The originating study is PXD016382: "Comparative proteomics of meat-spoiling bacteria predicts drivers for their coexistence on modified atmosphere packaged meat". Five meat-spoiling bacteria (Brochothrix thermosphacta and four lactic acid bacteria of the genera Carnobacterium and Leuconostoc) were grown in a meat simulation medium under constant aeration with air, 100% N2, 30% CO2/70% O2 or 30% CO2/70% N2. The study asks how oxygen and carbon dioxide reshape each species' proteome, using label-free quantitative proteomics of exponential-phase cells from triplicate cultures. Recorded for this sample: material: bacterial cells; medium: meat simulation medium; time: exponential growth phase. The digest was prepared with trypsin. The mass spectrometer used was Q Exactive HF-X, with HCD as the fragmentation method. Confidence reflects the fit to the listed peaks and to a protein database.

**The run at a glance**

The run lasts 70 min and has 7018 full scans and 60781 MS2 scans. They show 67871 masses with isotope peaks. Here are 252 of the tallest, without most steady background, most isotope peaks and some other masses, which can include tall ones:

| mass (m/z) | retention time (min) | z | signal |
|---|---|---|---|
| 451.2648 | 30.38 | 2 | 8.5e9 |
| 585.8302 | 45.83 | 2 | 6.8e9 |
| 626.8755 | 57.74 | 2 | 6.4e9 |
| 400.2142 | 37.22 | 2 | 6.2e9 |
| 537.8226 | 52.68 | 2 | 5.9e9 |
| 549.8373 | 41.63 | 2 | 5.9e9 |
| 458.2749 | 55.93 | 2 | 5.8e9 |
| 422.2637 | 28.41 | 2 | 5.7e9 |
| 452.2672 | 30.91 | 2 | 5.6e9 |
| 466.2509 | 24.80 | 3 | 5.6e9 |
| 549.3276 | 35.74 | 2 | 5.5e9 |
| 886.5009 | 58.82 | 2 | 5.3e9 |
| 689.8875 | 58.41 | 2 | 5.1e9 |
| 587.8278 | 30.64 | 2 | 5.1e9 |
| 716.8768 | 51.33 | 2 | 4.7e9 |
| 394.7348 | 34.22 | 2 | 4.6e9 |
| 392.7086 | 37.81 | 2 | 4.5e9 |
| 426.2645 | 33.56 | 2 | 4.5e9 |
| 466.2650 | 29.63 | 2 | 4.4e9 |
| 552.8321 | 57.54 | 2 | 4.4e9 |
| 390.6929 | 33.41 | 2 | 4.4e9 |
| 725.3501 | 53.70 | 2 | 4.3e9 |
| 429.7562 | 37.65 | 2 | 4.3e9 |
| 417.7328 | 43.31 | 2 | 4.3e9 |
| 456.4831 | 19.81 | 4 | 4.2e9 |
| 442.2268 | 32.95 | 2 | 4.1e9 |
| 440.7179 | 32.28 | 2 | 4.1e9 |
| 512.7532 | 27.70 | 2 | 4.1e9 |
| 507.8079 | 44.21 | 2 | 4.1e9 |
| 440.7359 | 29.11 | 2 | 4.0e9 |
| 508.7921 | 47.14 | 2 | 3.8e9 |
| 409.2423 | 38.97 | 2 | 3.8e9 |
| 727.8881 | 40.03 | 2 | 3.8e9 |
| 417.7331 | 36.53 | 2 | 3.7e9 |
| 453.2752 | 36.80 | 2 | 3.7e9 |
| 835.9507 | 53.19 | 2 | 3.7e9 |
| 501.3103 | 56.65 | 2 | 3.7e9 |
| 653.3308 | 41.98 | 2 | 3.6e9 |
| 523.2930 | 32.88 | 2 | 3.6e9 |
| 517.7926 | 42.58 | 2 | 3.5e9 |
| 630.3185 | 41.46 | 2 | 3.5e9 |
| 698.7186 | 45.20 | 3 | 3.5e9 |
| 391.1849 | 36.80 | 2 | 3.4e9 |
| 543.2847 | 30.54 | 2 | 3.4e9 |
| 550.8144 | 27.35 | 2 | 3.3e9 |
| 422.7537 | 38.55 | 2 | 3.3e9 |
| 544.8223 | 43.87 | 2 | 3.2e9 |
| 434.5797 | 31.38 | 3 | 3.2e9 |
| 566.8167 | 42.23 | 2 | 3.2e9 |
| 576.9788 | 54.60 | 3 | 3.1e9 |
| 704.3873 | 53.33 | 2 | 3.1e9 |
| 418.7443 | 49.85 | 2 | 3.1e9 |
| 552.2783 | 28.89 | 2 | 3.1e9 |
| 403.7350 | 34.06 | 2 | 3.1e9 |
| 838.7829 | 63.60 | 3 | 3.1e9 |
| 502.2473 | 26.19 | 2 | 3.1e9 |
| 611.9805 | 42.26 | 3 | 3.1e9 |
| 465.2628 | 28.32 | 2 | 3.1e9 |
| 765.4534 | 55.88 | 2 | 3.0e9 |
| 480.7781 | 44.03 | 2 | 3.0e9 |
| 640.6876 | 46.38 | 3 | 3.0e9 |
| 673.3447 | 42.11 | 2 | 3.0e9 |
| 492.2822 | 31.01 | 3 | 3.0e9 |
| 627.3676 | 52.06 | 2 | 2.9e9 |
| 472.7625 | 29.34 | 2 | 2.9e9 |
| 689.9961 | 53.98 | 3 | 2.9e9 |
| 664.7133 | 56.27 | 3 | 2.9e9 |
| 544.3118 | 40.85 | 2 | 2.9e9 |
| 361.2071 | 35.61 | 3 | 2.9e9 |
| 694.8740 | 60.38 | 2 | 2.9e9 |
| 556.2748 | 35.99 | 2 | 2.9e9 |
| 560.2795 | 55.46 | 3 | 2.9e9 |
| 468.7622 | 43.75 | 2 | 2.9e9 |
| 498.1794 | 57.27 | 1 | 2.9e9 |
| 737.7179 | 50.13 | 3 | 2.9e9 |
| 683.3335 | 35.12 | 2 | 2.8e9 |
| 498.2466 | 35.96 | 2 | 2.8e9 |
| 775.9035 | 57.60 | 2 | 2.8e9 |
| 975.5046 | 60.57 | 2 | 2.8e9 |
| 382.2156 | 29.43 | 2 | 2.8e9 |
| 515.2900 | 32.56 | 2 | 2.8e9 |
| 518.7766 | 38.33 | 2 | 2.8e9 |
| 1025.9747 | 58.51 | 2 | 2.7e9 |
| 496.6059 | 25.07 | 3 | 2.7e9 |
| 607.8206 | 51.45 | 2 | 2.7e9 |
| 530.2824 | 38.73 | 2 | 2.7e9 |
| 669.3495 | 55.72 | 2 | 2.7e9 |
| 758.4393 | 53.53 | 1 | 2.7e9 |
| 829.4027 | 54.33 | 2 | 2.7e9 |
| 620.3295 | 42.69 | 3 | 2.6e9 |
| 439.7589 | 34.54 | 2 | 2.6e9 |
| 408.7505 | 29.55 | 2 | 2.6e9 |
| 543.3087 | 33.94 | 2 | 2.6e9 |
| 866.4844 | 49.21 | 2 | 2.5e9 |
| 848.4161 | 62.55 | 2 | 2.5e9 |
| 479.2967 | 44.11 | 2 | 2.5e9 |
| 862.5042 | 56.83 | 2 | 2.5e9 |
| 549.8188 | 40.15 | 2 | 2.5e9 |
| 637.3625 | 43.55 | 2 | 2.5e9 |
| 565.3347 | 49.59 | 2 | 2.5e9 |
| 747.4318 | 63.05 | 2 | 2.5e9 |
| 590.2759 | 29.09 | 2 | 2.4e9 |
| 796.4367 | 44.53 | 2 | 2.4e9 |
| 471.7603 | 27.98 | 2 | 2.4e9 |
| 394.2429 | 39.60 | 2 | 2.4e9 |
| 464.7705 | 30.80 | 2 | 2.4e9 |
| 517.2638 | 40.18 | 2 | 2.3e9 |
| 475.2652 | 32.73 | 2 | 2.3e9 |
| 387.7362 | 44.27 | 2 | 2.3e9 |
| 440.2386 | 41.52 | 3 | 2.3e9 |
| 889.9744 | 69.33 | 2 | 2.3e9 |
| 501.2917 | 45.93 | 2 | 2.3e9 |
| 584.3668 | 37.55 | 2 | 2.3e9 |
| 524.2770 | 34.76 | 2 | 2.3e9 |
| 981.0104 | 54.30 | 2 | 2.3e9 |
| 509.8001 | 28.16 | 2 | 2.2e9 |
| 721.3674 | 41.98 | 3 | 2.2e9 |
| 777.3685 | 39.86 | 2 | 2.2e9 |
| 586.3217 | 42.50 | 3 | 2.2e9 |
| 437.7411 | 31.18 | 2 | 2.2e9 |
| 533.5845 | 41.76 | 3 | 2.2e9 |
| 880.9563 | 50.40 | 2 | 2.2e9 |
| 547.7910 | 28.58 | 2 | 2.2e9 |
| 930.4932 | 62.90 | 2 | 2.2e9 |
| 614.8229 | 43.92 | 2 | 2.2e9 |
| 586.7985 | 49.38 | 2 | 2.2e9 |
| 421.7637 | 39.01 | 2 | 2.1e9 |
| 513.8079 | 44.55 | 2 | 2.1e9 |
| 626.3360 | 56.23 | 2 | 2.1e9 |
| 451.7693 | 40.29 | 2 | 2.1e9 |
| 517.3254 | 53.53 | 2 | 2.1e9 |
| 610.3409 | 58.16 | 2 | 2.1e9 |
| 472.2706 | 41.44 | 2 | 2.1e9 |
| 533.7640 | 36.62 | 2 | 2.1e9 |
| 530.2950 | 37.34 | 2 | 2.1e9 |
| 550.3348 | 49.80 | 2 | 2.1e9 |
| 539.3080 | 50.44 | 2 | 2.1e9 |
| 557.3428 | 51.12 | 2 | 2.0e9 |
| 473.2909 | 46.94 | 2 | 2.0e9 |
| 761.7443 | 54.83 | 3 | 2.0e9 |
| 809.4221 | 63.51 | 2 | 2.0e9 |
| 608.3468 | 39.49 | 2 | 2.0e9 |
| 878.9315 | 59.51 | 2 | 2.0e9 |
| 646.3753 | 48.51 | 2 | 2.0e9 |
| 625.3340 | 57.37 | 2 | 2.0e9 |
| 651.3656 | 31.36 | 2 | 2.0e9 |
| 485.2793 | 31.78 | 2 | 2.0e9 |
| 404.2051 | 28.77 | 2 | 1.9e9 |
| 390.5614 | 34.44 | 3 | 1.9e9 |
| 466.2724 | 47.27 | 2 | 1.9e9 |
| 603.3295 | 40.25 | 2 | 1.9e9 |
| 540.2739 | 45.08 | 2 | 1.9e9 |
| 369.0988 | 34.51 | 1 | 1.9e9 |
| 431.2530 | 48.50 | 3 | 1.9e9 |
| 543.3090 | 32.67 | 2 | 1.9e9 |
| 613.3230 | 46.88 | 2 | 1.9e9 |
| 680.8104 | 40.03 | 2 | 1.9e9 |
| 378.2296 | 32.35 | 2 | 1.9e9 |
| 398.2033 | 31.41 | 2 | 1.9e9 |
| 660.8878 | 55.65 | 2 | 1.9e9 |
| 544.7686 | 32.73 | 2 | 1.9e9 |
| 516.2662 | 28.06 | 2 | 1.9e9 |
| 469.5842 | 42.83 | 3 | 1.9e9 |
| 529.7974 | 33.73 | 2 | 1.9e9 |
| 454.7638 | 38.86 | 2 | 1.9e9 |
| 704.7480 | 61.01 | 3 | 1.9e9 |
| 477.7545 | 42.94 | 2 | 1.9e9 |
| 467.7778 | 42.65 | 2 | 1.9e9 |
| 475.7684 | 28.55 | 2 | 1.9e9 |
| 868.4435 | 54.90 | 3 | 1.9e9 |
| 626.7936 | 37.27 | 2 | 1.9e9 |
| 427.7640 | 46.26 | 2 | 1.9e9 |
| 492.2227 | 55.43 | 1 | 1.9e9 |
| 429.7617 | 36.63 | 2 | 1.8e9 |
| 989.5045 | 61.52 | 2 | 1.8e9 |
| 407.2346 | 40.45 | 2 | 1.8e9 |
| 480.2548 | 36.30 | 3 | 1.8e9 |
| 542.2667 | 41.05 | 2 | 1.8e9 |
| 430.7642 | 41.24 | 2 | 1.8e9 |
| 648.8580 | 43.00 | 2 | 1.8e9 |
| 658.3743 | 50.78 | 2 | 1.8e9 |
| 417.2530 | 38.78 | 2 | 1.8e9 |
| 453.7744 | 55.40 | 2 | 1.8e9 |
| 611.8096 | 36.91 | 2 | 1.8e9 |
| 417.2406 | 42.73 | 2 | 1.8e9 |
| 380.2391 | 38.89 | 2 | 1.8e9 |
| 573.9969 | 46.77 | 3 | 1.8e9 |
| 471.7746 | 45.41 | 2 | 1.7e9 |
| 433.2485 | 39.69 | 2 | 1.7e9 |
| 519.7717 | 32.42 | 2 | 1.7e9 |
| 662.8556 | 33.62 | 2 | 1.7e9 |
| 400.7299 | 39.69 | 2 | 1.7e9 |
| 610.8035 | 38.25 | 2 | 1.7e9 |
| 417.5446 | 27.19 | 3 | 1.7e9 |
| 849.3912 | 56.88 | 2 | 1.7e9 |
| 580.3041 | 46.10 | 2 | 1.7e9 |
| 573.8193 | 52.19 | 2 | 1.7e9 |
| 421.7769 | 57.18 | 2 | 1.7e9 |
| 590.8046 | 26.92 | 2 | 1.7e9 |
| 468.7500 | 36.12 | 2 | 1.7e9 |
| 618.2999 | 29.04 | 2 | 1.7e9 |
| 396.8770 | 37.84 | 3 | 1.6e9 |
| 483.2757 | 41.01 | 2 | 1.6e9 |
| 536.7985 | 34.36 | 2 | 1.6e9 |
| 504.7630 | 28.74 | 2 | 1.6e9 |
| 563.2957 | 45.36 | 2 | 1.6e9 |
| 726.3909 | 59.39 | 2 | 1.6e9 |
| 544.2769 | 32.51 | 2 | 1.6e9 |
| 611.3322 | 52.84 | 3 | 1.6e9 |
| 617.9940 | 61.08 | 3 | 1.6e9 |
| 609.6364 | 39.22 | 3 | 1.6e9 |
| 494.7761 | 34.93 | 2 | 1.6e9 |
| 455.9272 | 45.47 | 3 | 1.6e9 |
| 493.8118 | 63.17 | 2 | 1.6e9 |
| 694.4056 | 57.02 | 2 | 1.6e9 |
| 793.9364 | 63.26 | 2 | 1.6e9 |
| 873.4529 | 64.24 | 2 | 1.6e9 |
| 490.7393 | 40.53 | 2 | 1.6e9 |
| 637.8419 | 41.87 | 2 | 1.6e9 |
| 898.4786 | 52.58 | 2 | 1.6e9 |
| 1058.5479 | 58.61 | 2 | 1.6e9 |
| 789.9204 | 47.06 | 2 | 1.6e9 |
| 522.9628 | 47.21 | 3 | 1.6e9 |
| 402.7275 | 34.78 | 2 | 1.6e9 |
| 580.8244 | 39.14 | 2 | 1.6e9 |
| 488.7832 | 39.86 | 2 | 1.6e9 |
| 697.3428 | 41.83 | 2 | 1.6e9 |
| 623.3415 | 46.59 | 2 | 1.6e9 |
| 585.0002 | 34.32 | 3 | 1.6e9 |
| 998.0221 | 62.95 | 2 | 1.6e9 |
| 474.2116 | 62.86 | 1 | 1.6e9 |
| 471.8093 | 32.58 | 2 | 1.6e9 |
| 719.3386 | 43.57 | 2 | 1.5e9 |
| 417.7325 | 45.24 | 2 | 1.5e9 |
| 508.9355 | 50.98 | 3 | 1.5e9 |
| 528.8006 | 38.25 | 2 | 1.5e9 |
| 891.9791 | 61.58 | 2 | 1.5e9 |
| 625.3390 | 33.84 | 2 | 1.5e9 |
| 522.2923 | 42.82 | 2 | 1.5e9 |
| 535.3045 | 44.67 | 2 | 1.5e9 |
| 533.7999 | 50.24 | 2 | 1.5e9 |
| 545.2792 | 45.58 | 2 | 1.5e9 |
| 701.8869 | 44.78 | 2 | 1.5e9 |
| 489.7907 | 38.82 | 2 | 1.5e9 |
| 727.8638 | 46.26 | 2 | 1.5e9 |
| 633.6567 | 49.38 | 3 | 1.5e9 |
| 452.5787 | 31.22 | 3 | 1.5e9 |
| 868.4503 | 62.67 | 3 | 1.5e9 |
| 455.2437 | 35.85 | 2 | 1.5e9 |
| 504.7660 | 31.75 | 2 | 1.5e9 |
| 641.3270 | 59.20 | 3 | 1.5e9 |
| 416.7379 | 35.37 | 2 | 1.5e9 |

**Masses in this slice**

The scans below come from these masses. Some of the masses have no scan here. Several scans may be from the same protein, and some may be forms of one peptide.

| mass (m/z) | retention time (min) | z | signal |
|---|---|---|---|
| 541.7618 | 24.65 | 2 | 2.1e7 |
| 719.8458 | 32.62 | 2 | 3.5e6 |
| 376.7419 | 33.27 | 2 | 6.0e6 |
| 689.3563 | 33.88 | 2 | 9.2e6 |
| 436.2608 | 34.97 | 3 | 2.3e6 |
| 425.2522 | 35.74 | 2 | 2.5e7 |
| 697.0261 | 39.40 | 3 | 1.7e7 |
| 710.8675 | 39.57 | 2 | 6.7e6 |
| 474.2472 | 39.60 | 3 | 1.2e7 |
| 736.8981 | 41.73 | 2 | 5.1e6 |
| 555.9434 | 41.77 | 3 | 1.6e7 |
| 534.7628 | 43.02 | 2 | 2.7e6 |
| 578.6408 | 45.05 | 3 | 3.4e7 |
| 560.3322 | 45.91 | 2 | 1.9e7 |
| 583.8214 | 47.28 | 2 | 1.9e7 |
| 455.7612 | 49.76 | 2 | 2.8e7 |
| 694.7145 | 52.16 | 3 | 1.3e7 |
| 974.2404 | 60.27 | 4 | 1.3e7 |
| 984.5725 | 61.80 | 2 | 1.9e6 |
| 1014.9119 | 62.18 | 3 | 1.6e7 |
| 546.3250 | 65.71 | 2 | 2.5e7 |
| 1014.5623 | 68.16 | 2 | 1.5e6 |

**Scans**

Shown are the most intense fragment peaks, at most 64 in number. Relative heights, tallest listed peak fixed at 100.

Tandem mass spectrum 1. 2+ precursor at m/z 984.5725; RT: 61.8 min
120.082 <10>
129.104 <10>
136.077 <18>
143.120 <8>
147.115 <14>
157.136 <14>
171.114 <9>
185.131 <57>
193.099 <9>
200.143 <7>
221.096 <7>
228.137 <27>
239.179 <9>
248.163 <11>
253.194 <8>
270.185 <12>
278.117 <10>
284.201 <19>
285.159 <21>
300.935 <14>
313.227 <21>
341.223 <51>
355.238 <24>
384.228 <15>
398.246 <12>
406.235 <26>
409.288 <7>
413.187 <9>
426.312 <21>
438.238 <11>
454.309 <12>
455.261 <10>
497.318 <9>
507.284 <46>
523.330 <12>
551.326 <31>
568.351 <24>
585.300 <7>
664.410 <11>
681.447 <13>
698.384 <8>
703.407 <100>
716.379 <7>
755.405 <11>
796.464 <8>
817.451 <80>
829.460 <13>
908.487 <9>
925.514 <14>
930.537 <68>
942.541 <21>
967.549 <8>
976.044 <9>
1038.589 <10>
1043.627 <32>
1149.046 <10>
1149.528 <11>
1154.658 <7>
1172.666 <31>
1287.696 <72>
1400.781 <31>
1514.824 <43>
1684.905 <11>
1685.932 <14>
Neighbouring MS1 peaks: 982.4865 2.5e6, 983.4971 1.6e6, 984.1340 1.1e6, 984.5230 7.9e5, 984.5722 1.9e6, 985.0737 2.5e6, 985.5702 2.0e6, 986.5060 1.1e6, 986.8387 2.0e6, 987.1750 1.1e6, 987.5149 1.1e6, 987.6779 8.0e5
Putative peptide: IAVGLNLDEIINPVTGTTK [good]
From: Carbamoyl phosphate synthase large chain (carB, A0ABS7V3S6)
Fragment ions: 703.407 (y7); 817.451 (y8); 1287.696 (y12); 930.537 (y9); 185.131 (b2); 341.223 (b4); 507.284 (y5); 1514.824 (y14); 1043.627 (y10); 1400.781 (y13); 551.326 (b6-NH3); 1172.666 (y11); 228.137 (int LN); 406.235 (y4); 568.351 (b6); 426.312 (a5); 285.159 (int GLN); 313.227 (a4); 284.201 (b3); 384.228 (int VGLN); 157.136 (a2); 147.115 (y1); 925.514 (b9); 270.185 (int VGL); 454.309 (b5); 398.246 (int GLNL); 248.163 (y2); 664.410 (b7-NH3); 1038.589 (b10); 129.104 (y1-H2O); 908.487 (b9-NH3); 171.114 (int AV); 143.120 (int AV-CO); 796.464 (b8); 1154.658 (y11-H2O); 200.143 (int LN-CO)

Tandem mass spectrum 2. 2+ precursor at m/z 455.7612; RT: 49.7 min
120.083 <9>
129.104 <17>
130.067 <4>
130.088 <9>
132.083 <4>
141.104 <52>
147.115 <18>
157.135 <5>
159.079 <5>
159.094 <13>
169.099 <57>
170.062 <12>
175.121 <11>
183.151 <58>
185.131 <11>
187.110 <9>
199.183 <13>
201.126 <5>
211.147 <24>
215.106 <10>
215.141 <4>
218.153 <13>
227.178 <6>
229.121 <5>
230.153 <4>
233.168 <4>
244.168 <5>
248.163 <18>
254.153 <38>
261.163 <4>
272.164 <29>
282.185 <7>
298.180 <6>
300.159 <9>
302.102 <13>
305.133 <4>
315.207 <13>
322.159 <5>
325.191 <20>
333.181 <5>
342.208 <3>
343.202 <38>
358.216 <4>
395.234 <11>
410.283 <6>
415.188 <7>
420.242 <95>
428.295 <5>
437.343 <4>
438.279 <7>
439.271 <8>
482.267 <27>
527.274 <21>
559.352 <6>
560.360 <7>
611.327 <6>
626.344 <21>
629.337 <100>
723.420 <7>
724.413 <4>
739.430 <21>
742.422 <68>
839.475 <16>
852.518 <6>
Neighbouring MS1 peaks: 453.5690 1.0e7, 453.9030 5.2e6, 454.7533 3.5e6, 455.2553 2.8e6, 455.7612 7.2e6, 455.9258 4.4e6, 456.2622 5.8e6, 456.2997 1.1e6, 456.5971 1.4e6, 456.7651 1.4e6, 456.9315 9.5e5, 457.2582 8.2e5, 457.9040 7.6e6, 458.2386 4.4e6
Putative peptide: APIFSFTK [firm]
From: Carbamoyl phosphate synthase large chain (carB, A0ABS7V3S6)
Fragment ions: 629.337 (y5); 420.242 (y7 2+); 742.422 (y6); 183.151 (int PI-CO); 169.099 (b2); 141.104 (a2); 482.267 (y4); 211.147 (int PI); 147.115 (y1); 248.163 (y2); 129.104 (y1-H2O); 839.475 (y7); 395.234 (y3); 120.083 (immonium F); 130.088 (y1-NH3); 282.185 (b3); 611.327 (y5-H2O); 724.413 (y6-H2O); 233.168 (int IF-CO); 261.163 (int IF); 230.153 (y2-H2O); 358.216 (int PIF)
Looks chimeric with: VDADLIIVGAHSR [z=3] - 175.121 (y1); 215.106 (b2); 527.274 (y5); 626.344 (y6); 739.430 (y7); 852.518 (y8)

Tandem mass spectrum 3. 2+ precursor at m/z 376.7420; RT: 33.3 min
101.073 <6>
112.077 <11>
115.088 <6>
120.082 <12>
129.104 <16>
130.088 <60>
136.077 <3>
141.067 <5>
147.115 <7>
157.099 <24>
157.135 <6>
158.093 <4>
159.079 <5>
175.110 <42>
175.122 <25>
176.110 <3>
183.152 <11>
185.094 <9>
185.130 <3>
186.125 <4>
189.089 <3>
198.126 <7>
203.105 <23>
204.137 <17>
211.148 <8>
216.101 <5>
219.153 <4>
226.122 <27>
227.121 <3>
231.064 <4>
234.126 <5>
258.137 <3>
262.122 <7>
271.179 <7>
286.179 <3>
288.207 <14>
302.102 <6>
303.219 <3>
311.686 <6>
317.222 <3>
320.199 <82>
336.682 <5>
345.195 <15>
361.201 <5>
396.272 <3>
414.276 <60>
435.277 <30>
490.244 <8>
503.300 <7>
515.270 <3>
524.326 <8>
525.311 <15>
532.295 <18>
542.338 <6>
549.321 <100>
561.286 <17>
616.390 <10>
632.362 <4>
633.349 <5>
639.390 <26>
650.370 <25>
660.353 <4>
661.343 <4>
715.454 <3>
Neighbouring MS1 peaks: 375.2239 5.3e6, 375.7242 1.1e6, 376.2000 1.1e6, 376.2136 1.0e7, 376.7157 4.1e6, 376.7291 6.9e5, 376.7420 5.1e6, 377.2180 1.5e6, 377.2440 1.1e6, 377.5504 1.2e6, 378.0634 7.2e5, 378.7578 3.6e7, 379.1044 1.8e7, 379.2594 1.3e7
Putative peptide: LPQPIGK [firm]
From: Carbamoyl phosphate synthase large chain (carB, A0ABS7V3S6)
Fragment ions: 320.199 (y6 2+); 130.088 (y1-NH3); 414.276 (y4); 639.390 (y6); 204.137 (y2); 129.104 (y1-H2O); 525.311 (y5-NH3); 183.152 (a2); 211.148 (b2); 147.115 (y1); 542.338 (y5); 311.686 (y6-NH3 2+); 101.073 (immonium Q); 186.125 (y2-H2O); 317.222 (y3)

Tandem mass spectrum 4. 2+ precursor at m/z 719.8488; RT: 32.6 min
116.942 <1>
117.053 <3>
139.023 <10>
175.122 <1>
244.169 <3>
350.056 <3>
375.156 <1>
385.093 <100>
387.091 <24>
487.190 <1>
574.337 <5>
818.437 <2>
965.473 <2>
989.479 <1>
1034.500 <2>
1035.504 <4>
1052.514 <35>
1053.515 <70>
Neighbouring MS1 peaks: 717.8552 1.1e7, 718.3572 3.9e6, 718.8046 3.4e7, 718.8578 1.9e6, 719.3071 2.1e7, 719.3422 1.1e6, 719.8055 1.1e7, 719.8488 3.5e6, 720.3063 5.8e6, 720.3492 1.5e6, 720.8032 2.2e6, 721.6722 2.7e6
Putative peptide: STGEVM(+15.99)GSDTTLPK [good]
From: Carbamoyl phosphate synthase large chain (carB, A0ABS7V3S6)
Fragment ions: 244.169 (y2); 818.437 (y8); 965.473 (y9); 375.156 (b4)

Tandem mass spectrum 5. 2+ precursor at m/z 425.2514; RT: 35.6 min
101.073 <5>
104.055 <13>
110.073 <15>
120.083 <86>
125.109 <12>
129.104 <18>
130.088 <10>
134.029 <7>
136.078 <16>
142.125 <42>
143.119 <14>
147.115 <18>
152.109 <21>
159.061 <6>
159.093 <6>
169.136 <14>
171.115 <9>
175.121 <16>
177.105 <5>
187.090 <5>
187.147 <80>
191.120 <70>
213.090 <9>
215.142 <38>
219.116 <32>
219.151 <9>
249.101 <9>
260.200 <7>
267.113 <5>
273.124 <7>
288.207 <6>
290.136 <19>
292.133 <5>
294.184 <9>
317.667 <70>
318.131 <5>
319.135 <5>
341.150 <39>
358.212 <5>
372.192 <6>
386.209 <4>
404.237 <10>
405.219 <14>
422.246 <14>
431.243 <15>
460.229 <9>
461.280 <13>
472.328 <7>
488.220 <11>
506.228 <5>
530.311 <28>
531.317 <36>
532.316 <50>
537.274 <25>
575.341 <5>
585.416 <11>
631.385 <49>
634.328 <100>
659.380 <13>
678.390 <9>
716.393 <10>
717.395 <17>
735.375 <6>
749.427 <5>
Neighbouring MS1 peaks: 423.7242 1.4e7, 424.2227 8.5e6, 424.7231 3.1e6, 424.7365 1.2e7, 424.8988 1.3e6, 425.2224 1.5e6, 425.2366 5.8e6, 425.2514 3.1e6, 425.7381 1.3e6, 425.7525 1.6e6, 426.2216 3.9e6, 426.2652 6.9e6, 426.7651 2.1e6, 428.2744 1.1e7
Putative peptide: AFVASNIK [firm]
From: Carbamoyl phosphate synthase large chain (carB, A0ABS7V3S6)
Fragment ions: 120.083 (immonium F); 191.120 (a2); 532.316 (y5); 631.385 (y6); 219.116 (b2); 129.104 (y1-H2O); 147.115 (y1); 405.219 (int FVAS); 461.280 (y4); 130.088 (y1-NH3); 260.200 (y2); 273.124 (int ASN); 372.192 (int VASN); 386.209 (int ASNI)

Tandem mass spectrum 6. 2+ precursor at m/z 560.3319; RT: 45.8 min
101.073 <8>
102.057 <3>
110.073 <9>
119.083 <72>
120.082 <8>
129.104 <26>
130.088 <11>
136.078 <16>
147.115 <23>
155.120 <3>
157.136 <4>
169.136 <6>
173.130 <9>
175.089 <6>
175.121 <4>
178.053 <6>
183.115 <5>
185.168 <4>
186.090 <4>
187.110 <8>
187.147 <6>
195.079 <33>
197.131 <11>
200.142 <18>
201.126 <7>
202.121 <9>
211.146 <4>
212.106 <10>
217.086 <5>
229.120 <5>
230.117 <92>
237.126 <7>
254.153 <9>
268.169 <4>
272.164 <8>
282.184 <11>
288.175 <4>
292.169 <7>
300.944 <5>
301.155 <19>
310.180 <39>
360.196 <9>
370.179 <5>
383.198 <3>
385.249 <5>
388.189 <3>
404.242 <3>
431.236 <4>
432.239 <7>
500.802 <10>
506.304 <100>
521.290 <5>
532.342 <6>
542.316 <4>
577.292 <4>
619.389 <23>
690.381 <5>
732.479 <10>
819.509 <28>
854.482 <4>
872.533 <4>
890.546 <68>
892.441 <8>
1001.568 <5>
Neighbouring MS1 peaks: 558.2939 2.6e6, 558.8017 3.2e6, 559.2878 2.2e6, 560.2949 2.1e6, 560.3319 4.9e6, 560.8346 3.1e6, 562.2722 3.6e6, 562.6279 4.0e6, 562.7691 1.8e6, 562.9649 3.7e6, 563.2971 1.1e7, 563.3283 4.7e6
Putative peptide: TQASILPVYK [firm]
From: Carbamoyl phosphate synthase large chain (carB, A0ABS7V3S6)
Fragment ions: 506.304 (y4); 230.117 (b2); 890.546 (y8); 310.180 (y2); 819.509 (y7); 129.104 (y1-H2O); 619.389 (y5); 147.115 (y1); 301.155 (b3); 136.078 (immonium Y); 197.131 (int PV); 130.088 (y1-NH3); 500.802 (y9-H2O 2+); 732.479 (y6); 212.106 (b2-H2O); 360.196 (int PVY); 254.153 (int ASI-H2O); 173.130 (int SI-CO); 202.121 (a2); 101.073 (immonium Q); 272.164 (int ASI); 201.126 (int SI); 292.169 (y2-H2O); 169.136 (int PV-CO); 183.115 (int SI-H2O); 370.179 (b4-H2O); 385.249 (int ASIL); 872.533 (y8-H2O); 211.146 (int LP); 388.189 (b4)

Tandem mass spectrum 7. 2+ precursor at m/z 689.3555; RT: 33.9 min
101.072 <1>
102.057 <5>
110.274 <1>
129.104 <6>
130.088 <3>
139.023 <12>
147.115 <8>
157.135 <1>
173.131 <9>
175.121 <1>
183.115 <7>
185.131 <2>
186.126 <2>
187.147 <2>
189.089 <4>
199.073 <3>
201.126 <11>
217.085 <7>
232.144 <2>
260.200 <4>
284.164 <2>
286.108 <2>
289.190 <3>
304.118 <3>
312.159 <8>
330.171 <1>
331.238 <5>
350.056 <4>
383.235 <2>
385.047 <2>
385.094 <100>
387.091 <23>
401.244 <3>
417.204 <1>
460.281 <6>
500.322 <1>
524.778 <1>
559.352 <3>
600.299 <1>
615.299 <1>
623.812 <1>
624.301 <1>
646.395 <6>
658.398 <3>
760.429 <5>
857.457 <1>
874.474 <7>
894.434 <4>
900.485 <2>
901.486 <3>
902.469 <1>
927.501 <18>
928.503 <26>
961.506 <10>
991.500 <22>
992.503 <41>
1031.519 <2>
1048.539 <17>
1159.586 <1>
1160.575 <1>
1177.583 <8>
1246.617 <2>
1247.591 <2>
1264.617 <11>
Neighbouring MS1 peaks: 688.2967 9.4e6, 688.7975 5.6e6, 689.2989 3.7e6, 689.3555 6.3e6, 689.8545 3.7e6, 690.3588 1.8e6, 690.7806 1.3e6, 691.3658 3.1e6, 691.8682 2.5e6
Putative peptide: ISESSNNSVEALK [firm]
From: Carbamoyl phosphate synthase large chain (carB, A0ABS7V3S6)
Fragment ions: 1048.539 (y10); 1264.617 (y12); 201.126 (b2); 961.506 (y9); 173.131 (a2); 147.115 (y1); 1177.583 (y11); 312.159 (b3-H2O); 874.474 (y8); 183.115 (b2-H2O); 460.281 (y4); 129.104 (y1-H2O); 331.238 (y3); 102.057 (immonium E); 760.429 (y7); 260.200 (y2); 130.088 (y1-NH3); 559.352 (y5); 304.118 (int SES); 1031.519 (y10-NH3); 1246.617 (y12-H2O); 1247.591 (y12-NH3); 286.108 (int SES-H2O); 417.204 (b4); 624.301 (y12-NH3 2+); 330.171 (b3); 623.812 (y12-H2O 2+); 524.778 (y10 2+)

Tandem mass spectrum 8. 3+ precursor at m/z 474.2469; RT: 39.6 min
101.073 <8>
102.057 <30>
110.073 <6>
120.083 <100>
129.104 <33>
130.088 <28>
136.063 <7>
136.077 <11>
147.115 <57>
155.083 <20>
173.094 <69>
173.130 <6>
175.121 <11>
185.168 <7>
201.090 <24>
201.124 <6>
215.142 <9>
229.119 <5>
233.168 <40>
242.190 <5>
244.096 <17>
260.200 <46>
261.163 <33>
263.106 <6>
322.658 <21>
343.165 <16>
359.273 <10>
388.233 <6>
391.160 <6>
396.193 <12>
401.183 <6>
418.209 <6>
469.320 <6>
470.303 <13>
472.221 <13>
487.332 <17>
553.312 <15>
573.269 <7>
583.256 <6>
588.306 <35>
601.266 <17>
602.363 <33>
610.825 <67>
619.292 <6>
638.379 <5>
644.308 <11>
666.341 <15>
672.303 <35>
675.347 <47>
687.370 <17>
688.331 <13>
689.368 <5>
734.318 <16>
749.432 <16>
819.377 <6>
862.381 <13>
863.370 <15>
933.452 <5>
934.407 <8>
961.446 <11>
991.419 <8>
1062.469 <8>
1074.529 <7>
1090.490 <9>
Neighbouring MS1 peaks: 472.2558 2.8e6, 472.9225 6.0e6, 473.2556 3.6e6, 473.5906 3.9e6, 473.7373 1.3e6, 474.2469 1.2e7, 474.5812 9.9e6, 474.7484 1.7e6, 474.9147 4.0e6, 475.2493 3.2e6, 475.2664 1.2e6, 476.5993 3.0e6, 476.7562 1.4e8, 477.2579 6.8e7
Putative peptide: AEDREAFDQVIK [firm]
From: Carbamoyl phosphate synthase large chain (carB, A0ABS7V3S6)
Fragment ions: 120.083 (immonium F); 173.094 (a2); 610.825 (y10 2+); 147.115 (y1); 675.347 (y11 2+); 260.200 (y2); 672.303 (b6); 129.104 (y1-H2O); 602.363 (y5); 102.057 (immonium E); 130.088 (y1-NH3); 201.090 (b2); 244.096 (int DQ); 601.266 (b5); 487.332 (y4); 749.432 (y6); 343.165 (int DQV); 666.341 (y11-H2O 2+); 553.312 (y9 2+); 470.303 (y4-NH3); 472.221 (b4); 644.308 (a6); 359.273 (y3); 101.073 (immonium Q); 934.407 (b8); 1062.469 (b9); 573.269 (a5); 583.256 (b5-H2O); 819.377 (b7); 469.320 (y4-H2O); 263.106 (int FD); 401.183 (b7-H2O 2+); 242.190 (y2-H2O)

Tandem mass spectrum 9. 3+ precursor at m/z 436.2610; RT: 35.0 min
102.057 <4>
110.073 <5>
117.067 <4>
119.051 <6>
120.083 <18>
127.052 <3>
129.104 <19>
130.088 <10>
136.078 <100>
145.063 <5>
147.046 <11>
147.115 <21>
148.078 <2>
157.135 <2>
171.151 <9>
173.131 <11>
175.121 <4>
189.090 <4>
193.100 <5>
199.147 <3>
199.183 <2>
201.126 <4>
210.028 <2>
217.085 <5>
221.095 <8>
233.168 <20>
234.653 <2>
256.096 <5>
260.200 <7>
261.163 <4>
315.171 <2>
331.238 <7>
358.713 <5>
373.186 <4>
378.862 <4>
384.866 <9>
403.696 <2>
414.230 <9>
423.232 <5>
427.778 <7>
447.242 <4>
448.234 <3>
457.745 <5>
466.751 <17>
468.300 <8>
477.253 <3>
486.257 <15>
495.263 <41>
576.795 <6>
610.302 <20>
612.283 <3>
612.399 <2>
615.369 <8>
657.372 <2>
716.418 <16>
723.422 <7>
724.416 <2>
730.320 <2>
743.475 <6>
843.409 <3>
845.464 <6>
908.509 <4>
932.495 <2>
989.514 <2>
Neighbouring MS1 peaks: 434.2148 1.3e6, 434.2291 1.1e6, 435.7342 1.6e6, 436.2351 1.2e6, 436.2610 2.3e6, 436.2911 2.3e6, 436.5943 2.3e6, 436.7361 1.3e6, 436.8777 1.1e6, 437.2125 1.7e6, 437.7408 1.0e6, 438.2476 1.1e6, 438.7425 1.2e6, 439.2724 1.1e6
Putative peptide: not identified

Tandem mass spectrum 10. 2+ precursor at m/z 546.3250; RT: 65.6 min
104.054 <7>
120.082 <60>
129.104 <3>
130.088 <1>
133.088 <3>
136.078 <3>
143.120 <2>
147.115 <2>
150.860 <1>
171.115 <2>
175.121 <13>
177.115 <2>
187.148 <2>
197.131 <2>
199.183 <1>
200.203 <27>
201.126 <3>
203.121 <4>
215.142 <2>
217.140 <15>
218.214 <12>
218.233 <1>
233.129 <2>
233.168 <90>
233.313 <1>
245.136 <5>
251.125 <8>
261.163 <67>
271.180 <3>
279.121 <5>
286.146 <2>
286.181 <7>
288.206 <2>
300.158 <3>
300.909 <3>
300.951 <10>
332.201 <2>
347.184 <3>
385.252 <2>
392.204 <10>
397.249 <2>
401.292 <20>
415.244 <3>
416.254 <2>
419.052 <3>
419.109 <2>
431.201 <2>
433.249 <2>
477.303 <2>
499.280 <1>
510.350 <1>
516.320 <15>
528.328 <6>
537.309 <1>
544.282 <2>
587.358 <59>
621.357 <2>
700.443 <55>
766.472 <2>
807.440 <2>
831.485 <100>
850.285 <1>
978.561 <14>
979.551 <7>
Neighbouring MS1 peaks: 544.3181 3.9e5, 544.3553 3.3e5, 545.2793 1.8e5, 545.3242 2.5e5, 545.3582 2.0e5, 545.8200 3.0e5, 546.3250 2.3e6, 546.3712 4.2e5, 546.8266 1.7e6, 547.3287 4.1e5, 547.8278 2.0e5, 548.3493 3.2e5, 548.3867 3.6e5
Putative peptide: LFMIADLLR [firm]
From: Carbamoyl phosphate synthase large chain (carB, A0ABS7V3S6)
Fragment ions: 831.485 (y7); 233.168 (a2); 261.163 (b2); 120.082 (immonium F); 587.358 (y5); 700.443 (y6); 401.292 (y3); 217.140 (int MI-CO); 516.320 (y4); 978.561 (y8); 175.121 (y1); 392.204 (b3); 251.125 (int FM-CO); 104.054 (immonium M); 245.136 (int MI); 279.121 (int FM); 300.158 (int IAD); 271.180 (y2-NH3); 288.206 (y2); 431.201 (int MIAD)

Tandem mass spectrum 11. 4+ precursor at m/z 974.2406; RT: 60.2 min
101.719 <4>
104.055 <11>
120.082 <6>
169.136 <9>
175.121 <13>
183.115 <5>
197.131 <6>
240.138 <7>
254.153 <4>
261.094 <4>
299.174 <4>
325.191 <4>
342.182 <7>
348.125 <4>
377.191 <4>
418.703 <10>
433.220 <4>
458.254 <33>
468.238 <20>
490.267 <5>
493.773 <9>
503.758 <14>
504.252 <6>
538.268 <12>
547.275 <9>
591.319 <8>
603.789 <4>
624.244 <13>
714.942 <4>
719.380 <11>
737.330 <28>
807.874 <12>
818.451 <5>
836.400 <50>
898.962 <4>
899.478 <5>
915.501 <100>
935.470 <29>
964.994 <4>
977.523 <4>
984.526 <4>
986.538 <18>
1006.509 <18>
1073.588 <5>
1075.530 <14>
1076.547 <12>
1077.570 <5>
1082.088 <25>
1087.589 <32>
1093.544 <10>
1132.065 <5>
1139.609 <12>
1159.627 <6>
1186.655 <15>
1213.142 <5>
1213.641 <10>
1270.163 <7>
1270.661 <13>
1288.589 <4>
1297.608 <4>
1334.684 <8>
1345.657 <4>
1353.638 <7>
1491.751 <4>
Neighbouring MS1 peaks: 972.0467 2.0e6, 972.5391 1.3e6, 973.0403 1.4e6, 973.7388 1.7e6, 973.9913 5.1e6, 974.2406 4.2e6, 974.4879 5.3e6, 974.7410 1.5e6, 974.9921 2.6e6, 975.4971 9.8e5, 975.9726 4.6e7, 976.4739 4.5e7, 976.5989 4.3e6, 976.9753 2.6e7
Putative peptide: DAHDNALVVASMENFDPVGIHTGDSIVTAPVQTLSDR selected as M+2 [firm]
From: Carbamoyl phosphate synthase large chain (carB, A0ABS7V3S6)
Fragment ions: 915.501 (y8); 836.400 (b8); 458.254 (y8 2+); 1087.589 (y10); 935.470 (b9); 737.330 (b7); 1082.088 (y21 2+); 468.238 (b9 2+); 1006.509 (b10); 986.538 (y9); 1186.655 (y11); 503.758 (b10 2+); 1075.530 (b11-H2O); 624.244 (b6); 175.121 (y1); 1270.661 (y24 2+ iso1); 538.268 (b11-H2O 2+); 1139.609 (y22 2+); 807.874 (b15 2+); 104.055 (immonium M); 719.380 (y6); 1213.641 (y23 2+ iso1); 418.703 (b8 2+); 1093.544 (b11); 493.773 (y9 2+); 547.275 (b11 2+); 169.136 (int PV-CO); 591.319 (y5); 1334.684 (y25 2+); 1270.163 (y24 2+); 1353.638 (b26 2+); 120.082 (immonium F); 197.131 (int PV); 818.451 (y7); 1213.142 (y23 2+); 490.267 (y4); 603.789 (b12-H2O 2+); 299.174 (int NAL); 261.094 (int ME); 254.153 (int PVG); 1288.589 (b25-NH3 2+); 348.125 (int SME); 325.191 (int PVQ)

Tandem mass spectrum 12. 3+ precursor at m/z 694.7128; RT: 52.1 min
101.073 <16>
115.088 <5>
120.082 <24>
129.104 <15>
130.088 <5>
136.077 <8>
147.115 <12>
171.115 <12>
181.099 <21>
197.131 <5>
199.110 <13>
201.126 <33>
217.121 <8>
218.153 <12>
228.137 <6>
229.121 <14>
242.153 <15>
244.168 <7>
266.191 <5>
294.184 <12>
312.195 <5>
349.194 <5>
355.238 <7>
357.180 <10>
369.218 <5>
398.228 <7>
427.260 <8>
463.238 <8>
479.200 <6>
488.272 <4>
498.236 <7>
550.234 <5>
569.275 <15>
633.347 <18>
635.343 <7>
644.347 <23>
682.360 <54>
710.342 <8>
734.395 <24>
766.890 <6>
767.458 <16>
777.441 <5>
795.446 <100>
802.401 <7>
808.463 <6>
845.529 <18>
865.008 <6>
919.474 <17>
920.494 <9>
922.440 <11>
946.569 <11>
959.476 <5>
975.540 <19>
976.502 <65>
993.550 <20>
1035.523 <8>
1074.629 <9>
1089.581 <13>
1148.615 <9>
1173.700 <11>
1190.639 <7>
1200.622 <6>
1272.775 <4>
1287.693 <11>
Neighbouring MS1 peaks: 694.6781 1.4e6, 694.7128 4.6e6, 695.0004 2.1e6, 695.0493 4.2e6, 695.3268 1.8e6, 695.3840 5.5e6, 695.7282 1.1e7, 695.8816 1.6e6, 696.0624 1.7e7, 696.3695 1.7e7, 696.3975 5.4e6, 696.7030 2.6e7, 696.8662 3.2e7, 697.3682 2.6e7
Putative peptide: ERPDAILPTLGGQTGLNMAK [firm]
From: Carbamoyl phosphate synthase large chain (carB, A0ABS7V3S6)
Fragment ions: 795.446 (b7); 976.502 (y10); 682.360 (b6); 201.126 (y2-NH3); 734.395 (y7); 644.347 (y13 2+); 181.099 (int PT-H2O); 993.550 (b9); 975.540 (b9-H2O); 633.347 (y6); 919.474 (y9); 101.073 (immonium Q); 569.275 (b5); 129.104 (y1-H2O); 1089.581 (y11); 199.110 (int PT); 171.115 (int LG); 147.115 (y1); 294.184 (int LPT-H2O); 218.153 (y2); 1287.693 (y13); 463.238 (y4); 498.236 (b4); 635.343 (y13-H2O 2+); 398.228 (b7 2+); 1190.639 (y12); 228.137 (int LN); 369.218 (int PTLG); 959.476 (y10-NH3); 777.441 (b7-H2O); 349.194 (y3); 130.088 (y1-NH3); 312.195 (int LPT); 488.272 (b9-H2O 2+)

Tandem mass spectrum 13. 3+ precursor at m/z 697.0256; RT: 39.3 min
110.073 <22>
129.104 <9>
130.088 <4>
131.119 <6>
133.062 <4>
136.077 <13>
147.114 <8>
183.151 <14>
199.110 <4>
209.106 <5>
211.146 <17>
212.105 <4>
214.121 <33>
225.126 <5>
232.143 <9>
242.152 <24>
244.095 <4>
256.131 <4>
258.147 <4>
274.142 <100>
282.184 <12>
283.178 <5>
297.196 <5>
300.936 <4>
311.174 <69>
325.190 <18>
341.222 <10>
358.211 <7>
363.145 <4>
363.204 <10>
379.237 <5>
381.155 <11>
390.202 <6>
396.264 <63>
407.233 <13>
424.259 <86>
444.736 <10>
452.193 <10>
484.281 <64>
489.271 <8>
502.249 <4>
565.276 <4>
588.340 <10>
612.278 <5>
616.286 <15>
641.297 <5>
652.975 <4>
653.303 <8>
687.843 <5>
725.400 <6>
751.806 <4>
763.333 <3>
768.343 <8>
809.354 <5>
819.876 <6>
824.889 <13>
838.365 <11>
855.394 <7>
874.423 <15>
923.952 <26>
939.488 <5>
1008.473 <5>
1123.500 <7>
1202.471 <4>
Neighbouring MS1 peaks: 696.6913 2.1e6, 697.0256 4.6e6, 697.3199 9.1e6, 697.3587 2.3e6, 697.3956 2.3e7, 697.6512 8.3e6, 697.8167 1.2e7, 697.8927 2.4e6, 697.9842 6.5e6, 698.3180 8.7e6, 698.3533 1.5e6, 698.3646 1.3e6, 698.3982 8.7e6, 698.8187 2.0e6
Putative peptide: LQVVINTTQADDRAESDGR selected as M+1 [good]
From: Carbamoyl phosphate synthase large chain (carB, A0ABS7V3S6)
Fragment ions: 923.952 (y17 2+); 242.152 (b2); 874.423 (y16 2+); 824.889 (y15 2+); 341.222 (b3); 232.143 (y2); 768.343 (y14 2+); 225.126 (b2-NH3)

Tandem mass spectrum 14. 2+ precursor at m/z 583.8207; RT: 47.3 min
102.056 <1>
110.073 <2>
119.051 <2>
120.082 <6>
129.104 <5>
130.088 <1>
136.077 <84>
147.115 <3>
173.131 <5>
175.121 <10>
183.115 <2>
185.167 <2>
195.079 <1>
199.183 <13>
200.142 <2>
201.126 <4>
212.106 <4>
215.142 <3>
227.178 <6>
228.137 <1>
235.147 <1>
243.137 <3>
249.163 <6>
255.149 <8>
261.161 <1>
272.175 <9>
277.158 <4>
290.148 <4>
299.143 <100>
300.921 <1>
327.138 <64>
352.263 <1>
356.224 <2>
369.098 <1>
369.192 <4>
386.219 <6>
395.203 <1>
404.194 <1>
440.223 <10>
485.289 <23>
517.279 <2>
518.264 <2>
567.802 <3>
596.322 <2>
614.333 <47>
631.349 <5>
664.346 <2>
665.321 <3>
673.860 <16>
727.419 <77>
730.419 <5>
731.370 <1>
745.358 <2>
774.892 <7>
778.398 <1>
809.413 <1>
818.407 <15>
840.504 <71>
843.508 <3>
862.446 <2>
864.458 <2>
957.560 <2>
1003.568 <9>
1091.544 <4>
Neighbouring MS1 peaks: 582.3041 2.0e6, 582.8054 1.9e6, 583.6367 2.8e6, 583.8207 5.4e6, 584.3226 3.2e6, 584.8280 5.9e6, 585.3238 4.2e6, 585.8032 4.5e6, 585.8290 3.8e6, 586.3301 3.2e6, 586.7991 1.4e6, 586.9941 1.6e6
Putative peptide: YYIIEVNPR [firm]
From: Carbamoyl phosphate synthase large chain (carB, A0ABS7V3S6)
Fragment ions: 299.143 (a2); 136.077 (immonium Y); 727.419 (y6); 840.504 (y7); 327.138 (b2); 614.333 (y5); 485.289 (y4); 199.183 (int II-CO); 175.121 (y1); 440.223 (b3); 1003.568 (y8); 272.175 (y2); 255.149 (y2-NH3); 386.219 (y3); 227.178 (int II); 249.163 (int YI-CO); 369.192 (y3-NH3); 212.106 (int NP); 277.158 (int YI); 243.137 (int IE); 215.142 (int IE-CO); 356.224 (int IIE); 596.322 (y5-H2O); 664.346 (b5-H2O); 102.056 (immonium E)

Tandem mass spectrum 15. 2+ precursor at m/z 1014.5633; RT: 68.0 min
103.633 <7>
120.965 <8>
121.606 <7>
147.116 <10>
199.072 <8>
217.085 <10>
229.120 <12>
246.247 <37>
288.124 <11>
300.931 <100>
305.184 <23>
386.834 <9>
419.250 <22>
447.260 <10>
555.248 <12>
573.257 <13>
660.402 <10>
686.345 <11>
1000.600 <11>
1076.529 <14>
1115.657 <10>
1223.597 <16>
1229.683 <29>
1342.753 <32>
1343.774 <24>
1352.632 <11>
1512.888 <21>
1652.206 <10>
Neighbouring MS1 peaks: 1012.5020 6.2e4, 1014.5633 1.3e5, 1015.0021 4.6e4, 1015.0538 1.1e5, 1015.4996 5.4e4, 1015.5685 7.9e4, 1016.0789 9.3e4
Putative peptide: DLSEAGILNDLNIELLGTK [firm]
From: Carbamoyl phosphate synthase large chain (carB, A0ABS7V3S6)
Fragment ions: 1342.753 (y12); 1229.683 (y11); 305.184 (y3); 1512.888 (y14); 573.257 (b6); 555.248 (b6-H2O); 229.120 (b2); 686.345 (b7); 1000.600 (y9); 288.124 (int SEA); 147.116 (y1); 1115.657 (y10); 660.402 (y6)

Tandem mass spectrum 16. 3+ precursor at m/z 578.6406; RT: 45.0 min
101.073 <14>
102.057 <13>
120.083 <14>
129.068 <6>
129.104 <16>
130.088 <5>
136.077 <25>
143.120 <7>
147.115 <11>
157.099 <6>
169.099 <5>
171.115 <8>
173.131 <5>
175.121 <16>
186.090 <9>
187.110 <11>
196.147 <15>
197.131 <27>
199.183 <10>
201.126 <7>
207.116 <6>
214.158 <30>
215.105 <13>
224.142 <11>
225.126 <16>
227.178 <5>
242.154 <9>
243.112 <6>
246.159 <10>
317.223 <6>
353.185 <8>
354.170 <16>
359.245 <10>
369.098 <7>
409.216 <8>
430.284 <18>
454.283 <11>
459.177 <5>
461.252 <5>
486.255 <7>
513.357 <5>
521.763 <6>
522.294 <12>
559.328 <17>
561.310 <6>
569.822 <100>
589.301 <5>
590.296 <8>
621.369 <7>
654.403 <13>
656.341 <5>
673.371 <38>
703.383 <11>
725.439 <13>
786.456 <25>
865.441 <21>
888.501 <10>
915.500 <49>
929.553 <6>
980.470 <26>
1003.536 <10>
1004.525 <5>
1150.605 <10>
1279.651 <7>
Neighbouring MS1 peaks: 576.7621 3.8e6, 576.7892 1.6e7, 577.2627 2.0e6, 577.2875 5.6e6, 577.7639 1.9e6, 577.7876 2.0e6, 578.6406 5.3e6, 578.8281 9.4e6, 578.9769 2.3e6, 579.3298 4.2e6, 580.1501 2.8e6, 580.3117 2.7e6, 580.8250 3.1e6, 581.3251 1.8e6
Putative peptide: IGQGVEFDYATVHAVK [firm]
From: Carbamoyl phosphate synthase large chain (carB, A0ABS7V3S6)
Fragment ions: 136.077 (immonium Y); 129.104 (y1-H2O); 120.083 (immonium F); 101.073 (immonium Q); 102.057 (immonium E); 725.439 (y7); 654.403 (y6); 147.115 (y1); 454.283 (y4); 888.501 (y8); 1003.536 (y9); 1150.605 (y10); 171.115 (b2); 143.120 (a2); 1279.651 (y11); 317.223 (y3); 130.088 (y1-NH3)
Looks chimeric with: QIELNEALAR [z=2] - 175.121 (y1); 242.154 (b2); 246.159 (y2); 359.245 (y3); 430.284 (y4); 559.328 (y5); 673.371 (y6); 786.456 (y7); 915.500 (y8)

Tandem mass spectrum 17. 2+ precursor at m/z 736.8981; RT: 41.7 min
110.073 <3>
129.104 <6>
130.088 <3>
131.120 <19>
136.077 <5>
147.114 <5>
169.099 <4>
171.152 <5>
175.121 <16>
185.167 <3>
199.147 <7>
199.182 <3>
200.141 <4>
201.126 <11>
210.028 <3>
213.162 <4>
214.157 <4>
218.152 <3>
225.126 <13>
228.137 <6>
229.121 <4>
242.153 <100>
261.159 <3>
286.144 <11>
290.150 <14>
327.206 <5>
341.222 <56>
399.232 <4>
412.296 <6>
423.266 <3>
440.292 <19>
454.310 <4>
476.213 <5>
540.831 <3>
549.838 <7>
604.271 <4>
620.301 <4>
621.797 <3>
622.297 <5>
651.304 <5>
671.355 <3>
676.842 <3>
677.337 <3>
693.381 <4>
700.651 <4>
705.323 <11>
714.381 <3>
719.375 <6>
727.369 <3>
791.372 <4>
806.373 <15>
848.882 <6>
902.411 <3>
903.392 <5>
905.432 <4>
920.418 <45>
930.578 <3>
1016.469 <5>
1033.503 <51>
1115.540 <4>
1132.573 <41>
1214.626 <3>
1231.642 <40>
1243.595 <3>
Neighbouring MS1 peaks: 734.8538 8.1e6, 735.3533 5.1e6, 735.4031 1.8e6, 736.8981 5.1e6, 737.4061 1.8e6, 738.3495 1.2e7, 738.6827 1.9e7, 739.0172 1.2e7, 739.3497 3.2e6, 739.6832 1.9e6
Putative peptide: LQVVINTTQADDR [firm]
From: Carbamoyl phosphate synthase large chain (carB, A0ABS7V3S6)
Fragment ions: 242.153 (b2); 341.222 (b3); 1033.503 (y9); 920.418 (y8); 1132.573 (y10); 1231.642 (y11); 440.292 (b4); 175.121 (y1); 806.373 (y7); 290.150 (y2); 225.126 (b2-NH3); 705.323 (y6); 199.147 (int VV); 228.137 (int QV); 412.296 (a4); 327.206 (int QVV); 1016.469 (y9-NH3); 903.392 (y8-NH3); 171.152 (int VV-CO); 476.213 (y4); 604.271 (y5); 214.157 (a2); 213.162 (int VI); 200.141 (int QV-CO); 1115.540 (y10-NH3); 185.167 (int VI-CO); 423.266 (b4-NH3); 902.411 (y8-H2O); 1214.626 (y11-NH3); 671.355 (y12-H2O 2+)

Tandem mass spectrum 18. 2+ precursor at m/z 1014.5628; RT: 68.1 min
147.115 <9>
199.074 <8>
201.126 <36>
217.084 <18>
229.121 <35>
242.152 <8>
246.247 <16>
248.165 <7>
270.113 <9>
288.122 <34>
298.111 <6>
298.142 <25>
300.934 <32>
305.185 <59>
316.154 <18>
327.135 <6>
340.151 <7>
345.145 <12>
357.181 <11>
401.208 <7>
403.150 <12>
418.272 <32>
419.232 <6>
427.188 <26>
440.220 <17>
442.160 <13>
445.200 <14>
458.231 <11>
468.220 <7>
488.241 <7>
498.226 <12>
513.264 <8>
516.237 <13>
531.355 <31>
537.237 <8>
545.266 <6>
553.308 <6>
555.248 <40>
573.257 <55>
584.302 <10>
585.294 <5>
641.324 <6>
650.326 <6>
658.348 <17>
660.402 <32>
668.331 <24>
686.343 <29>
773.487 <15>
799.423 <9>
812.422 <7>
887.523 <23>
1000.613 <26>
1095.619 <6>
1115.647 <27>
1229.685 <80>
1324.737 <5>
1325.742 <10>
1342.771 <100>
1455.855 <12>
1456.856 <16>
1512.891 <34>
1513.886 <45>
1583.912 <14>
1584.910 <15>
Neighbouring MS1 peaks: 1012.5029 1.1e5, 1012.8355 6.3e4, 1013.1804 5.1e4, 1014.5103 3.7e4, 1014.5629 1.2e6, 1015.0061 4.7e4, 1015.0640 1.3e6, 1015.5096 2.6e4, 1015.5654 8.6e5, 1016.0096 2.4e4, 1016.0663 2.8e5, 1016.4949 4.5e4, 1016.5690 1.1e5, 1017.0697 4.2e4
Same precursor as scan 15 and at about the same time. Recurring here: that scan's y1, y3, y6, y9, y10, y11, y12 and y14.
Putative peptide: DLSEAGILNDLNIELLGTK [firm]
From: Carbamoyl phosphate synthase large chain (carB, A0ABS7V3S6)
Fragment ions: 1342.771 (y12); 1229.685 (y11); 305.185 (y3); 573.257 (b6); 1513.886 (y14 iso1); 555.248 (b6-H2O); 201.126 (a2); 229.121 (b2); 1512.891 (y14); 288.122 (int SEA); 418.272 (y4); 660.402 (y6); 531.355 (y5); 686.343 (b7); 1115.647 (y10); 1000.613 (y9); 427.188 (b4-H2O); 298.142 (b3-H2O); 668.331 (b7-H2O); 887.523 (y8); 217.084 (int SE); 316.154 (b3); 658.348 (a7); 1456.856 (y13 iso1); 773.487 (y7); 1584.910 (y15 iso1); 445.200 (b4); 1583.912 (y15); 516.237 (b5); 1455.855 (y13); 345.145 (int SEAG); 498.226 (b5-H2O); 357.181 (int NIE); 1325.742 (y12-NH3); 799.423 (b8); 147.115 (y1); 270.113 (int SEA-H2O); 199.074 (int SE-H2O); 242.152 (int AGI); 401.208 (int LSEA); 248.165 (y2); 488.241 (a5); 545.266 (a6)

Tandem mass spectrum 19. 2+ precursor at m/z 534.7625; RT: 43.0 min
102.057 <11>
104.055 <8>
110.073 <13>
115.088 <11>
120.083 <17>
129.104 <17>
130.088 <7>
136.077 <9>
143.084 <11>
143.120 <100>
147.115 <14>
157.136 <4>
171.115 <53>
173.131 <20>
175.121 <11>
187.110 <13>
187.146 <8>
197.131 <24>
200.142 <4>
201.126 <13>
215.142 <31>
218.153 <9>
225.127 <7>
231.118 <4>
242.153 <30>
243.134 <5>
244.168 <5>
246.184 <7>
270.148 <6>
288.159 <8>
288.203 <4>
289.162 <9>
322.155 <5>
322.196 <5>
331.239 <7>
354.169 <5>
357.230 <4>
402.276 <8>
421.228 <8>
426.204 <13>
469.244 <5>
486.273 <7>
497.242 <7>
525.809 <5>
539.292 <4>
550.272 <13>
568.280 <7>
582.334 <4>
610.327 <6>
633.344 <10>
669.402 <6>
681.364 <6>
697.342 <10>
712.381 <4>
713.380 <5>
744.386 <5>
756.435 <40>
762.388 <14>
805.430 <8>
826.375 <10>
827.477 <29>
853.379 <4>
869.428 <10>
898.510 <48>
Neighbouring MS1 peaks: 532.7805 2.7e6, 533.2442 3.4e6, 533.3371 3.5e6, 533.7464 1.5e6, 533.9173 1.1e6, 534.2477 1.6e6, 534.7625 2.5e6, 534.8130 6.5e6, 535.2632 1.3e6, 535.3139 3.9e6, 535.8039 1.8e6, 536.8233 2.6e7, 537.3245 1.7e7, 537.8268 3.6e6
Putative peptide: EIEFEVM(+15.99)R [firm]
From: Carbamoyl phosphate synthase large chain (carB, A0ABS7V3S6)
Fragment ions: 215.142 (a2); 120.083 (immonium F); 762.388 (y6-CH4SO); 550.272 (y4); 175.121 (y1); 102.057 (a1); 697.342 (y5); 633.344 (y5-CH4SO); 421.228 (y3); 104.055 (immonium M); 486.273 (y4-CH4SO); 225.127 (b2-H2O); 354.169 (b3-H2O); 322.155 (y2); 243.134 (b2); 357.230 (y3-CH4SO)

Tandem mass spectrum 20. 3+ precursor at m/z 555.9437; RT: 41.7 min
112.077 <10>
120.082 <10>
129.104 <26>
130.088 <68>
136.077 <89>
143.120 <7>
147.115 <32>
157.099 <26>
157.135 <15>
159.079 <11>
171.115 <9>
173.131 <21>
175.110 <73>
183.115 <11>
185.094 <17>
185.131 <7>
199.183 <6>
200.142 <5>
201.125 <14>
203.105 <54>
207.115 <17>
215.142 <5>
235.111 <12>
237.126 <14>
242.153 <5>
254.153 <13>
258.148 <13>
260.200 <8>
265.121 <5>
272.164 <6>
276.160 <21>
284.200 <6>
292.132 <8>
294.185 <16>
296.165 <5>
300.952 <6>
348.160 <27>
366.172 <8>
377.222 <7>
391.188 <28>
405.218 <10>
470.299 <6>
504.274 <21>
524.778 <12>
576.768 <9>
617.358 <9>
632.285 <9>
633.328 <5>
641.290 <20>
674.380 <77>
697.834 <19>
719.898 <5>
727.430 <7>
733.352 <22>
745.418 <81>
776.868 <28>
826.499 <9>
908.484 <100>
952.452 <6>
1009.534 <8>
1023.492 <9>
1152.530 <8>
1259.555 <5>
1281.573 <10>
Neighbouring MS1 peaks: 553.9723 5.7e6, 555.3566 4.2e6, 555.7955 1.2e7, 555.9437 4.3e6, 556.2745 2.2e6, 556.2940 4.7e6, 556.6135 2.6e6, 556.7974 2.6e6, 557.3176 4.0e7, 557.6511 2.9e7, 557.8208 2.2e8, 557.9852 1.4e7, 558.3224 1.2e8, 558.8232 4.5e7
Putative peptide: LSAIEEAEDREEFK [firm]
From: Carbamoyl phosphate synthase large chain (carB, A0ABS7V3S6)
Fragment ions: 130.088 (y1-NH3); 147.115 (y1); 776.868 (y13 2+); 129.104 (y1-H2O); 733.352 (y12 2+); 173.131 (a2); 641.290 (y10 2+); 697.834 (y11 2+); 294.185 (y2); 201.125 (b2); 254.153 (b3-H2O); 183.115 (b2-H2O); 120.082 (immonium F); 1281.573 (y10); 405.218 (y3-H2O); 1023.492 (y8); 632.285 (y10-H2O 2+); 576.768 (y9 2+); 1152.530 (y9); 272.164 (b3); 952.452 (y7)
Looks chimeric with: TTYAGLIDEK [z=2] - 203.105 (b2); 276.160 (y2); 366.172 (b3); 391.188 (y3); 504.274 (y4); 617.358 (y5); 674.380 (y6); 745.418 (y7); 908.484 (y8); 1009.534 (y9)

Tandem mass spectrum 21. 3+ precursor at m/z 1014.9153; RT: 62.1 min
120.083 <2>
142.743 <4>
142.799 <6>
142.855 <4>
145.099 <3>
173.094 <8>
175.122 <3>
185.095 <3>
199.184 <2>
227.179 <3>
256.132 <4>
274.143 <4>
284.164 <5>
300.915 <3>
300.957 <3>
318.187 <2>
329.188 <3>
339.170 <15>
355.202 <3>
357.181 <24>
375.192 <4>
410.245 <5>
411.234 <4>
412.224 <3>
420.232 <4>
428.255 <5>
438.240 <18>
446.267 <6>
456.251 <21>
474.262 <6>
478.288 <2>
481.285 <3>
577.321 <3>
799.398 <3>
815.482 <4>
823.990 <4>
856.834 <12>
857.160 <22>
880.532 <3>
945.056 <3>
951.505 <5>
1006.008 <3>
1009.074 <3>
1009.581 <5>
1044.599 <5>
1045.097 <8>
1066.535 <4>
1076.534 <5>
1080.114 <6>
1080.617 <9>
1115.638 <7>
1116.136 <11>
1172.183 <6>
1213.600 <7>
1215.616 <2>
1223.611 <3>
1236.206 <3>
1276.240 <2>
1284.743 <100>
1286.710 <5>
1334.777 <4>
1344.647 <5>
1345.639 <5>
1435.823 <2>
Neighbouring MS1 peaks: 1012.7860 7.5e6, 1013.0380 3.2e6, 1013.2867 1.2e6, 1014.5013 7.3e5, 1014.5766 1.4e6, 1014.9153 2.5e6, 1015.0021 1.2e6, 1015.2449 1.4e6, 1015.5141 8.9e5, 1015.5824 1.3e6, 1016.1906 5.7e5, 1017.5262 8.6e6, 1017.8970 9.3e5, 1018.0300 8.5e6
Putative peptide: TATTVPGALAAAQEIGYPVLIRPSYVLGGR selected as M+1 [good]
From: Carbamoyl phosphate synthase large chain (carB, A0ABS7V3S6)
Fragment ions: 1284.743 (y25 2+); 357.181 (b4-H2O); 456.251 (b5-H2O); 1116.136 (y21 2+ iso1); 1080.617 (y20 2+ iso1); 1045.097 (y19 2+ iso1); 173.094 (b2); 1115.638 (y21 2+); 1080.114 (y20 2+); 1172.183 (y22 2+); 446.267 (a5); 474.262 (b5); 1009.581 (y18 2+ iso1); 410.245 (int PGALA); 1044.599 (y19 2+); 256.132 (b3-H2O); 815.482 (y15-NH3 2+); 274.143 (b3); 375.192 (b4); 823.990 (y15 2+); 1009.074 (y18 2+); 1236.206 (y24 2+); 355.202 (int TVPG); 185.095 (int PS); 175.122 (y1); 481.285 (int PGALAA); 880.532 (y16 2+); 145.099 (a2); 227.179 (int LI); 945.056 (y17 2+); 199.184 (int LI-CO); 1276.240 (y25-NH3 2+)

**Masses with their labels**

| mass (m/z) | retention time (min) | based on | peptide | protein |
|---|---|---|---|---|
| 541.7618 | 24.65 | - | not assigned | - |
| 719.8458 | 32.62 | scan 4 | STGEVM(+15.99)GSDTTLPK | carB |
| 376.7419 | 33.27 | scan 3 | LPQPIGK | carB |
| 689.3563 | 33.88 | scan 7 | ISESSNNSVEALK | carB |
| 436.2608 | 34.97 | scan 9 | not assigned | - |
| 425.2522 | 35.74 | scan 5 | AFVASNIK | carB |
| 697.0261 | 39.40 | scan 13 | LQVVINTTQADDRAESDGR selected as M+1 | carB |
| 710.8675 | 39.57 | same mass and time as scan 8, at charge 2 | AEDREAFDQVIK | carB |
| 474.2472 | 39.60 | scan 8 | AEDREAFDQVIK | carB |
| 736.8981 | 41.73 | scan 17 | LQVVINTTQADDR | carB |
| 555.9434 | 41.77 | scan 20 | LSAIEEAEDREEFK | carB |
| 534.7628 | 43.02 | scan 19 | EIEFEVM(+15.99)R | carB |
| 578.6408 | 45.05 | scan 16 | IGQGVEFDYATVHAVK | carB |
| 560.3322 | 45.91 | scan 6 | TQASILPVYK | carB |
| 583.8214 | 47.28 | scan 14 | YYIIEVNPR | carB |
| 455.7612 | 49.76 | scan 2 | APIFSFTK | carB |
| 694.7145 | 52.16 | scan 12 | ERPDAILPTLGGQTGLNMAK | carB |
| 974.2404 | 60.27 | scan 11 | DAHDNALVVASMENFDPVGIHTGDSIVTAPVQTLSDR selected as M+2 | carB |
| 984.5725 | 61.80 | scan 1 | IAVGLNLDEIINPVTGTTK | carB |
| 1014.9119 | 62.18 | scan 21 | TATTVPGALAAAQEIGYPVLIRPSYVLGGR selected as M+1 | carB |
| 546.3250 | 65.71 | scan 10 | LFMIADLLR | carB |
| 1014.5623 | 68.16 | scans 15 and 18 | DLSEAGILNDLNIELLGTK | carB |

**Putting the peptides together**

- Scans 1, 2, 3, 4, 5, 6, 7, 8, 10, 11, 12, 13, 14, 15, 16, 17, 18, 19, 20 and 21: 19 peptides of Carbamoyl phosphate synthase large chain (carB, A0ABS7V3S6). These scans cover residues 81-133, 215-259, 294-302, 325-343, 432-440, 511-520, 564-579, 664-675, 679-715, 885-892, 906-919, 924-931, 987-999 and 1003-1021 of its 1059 residues.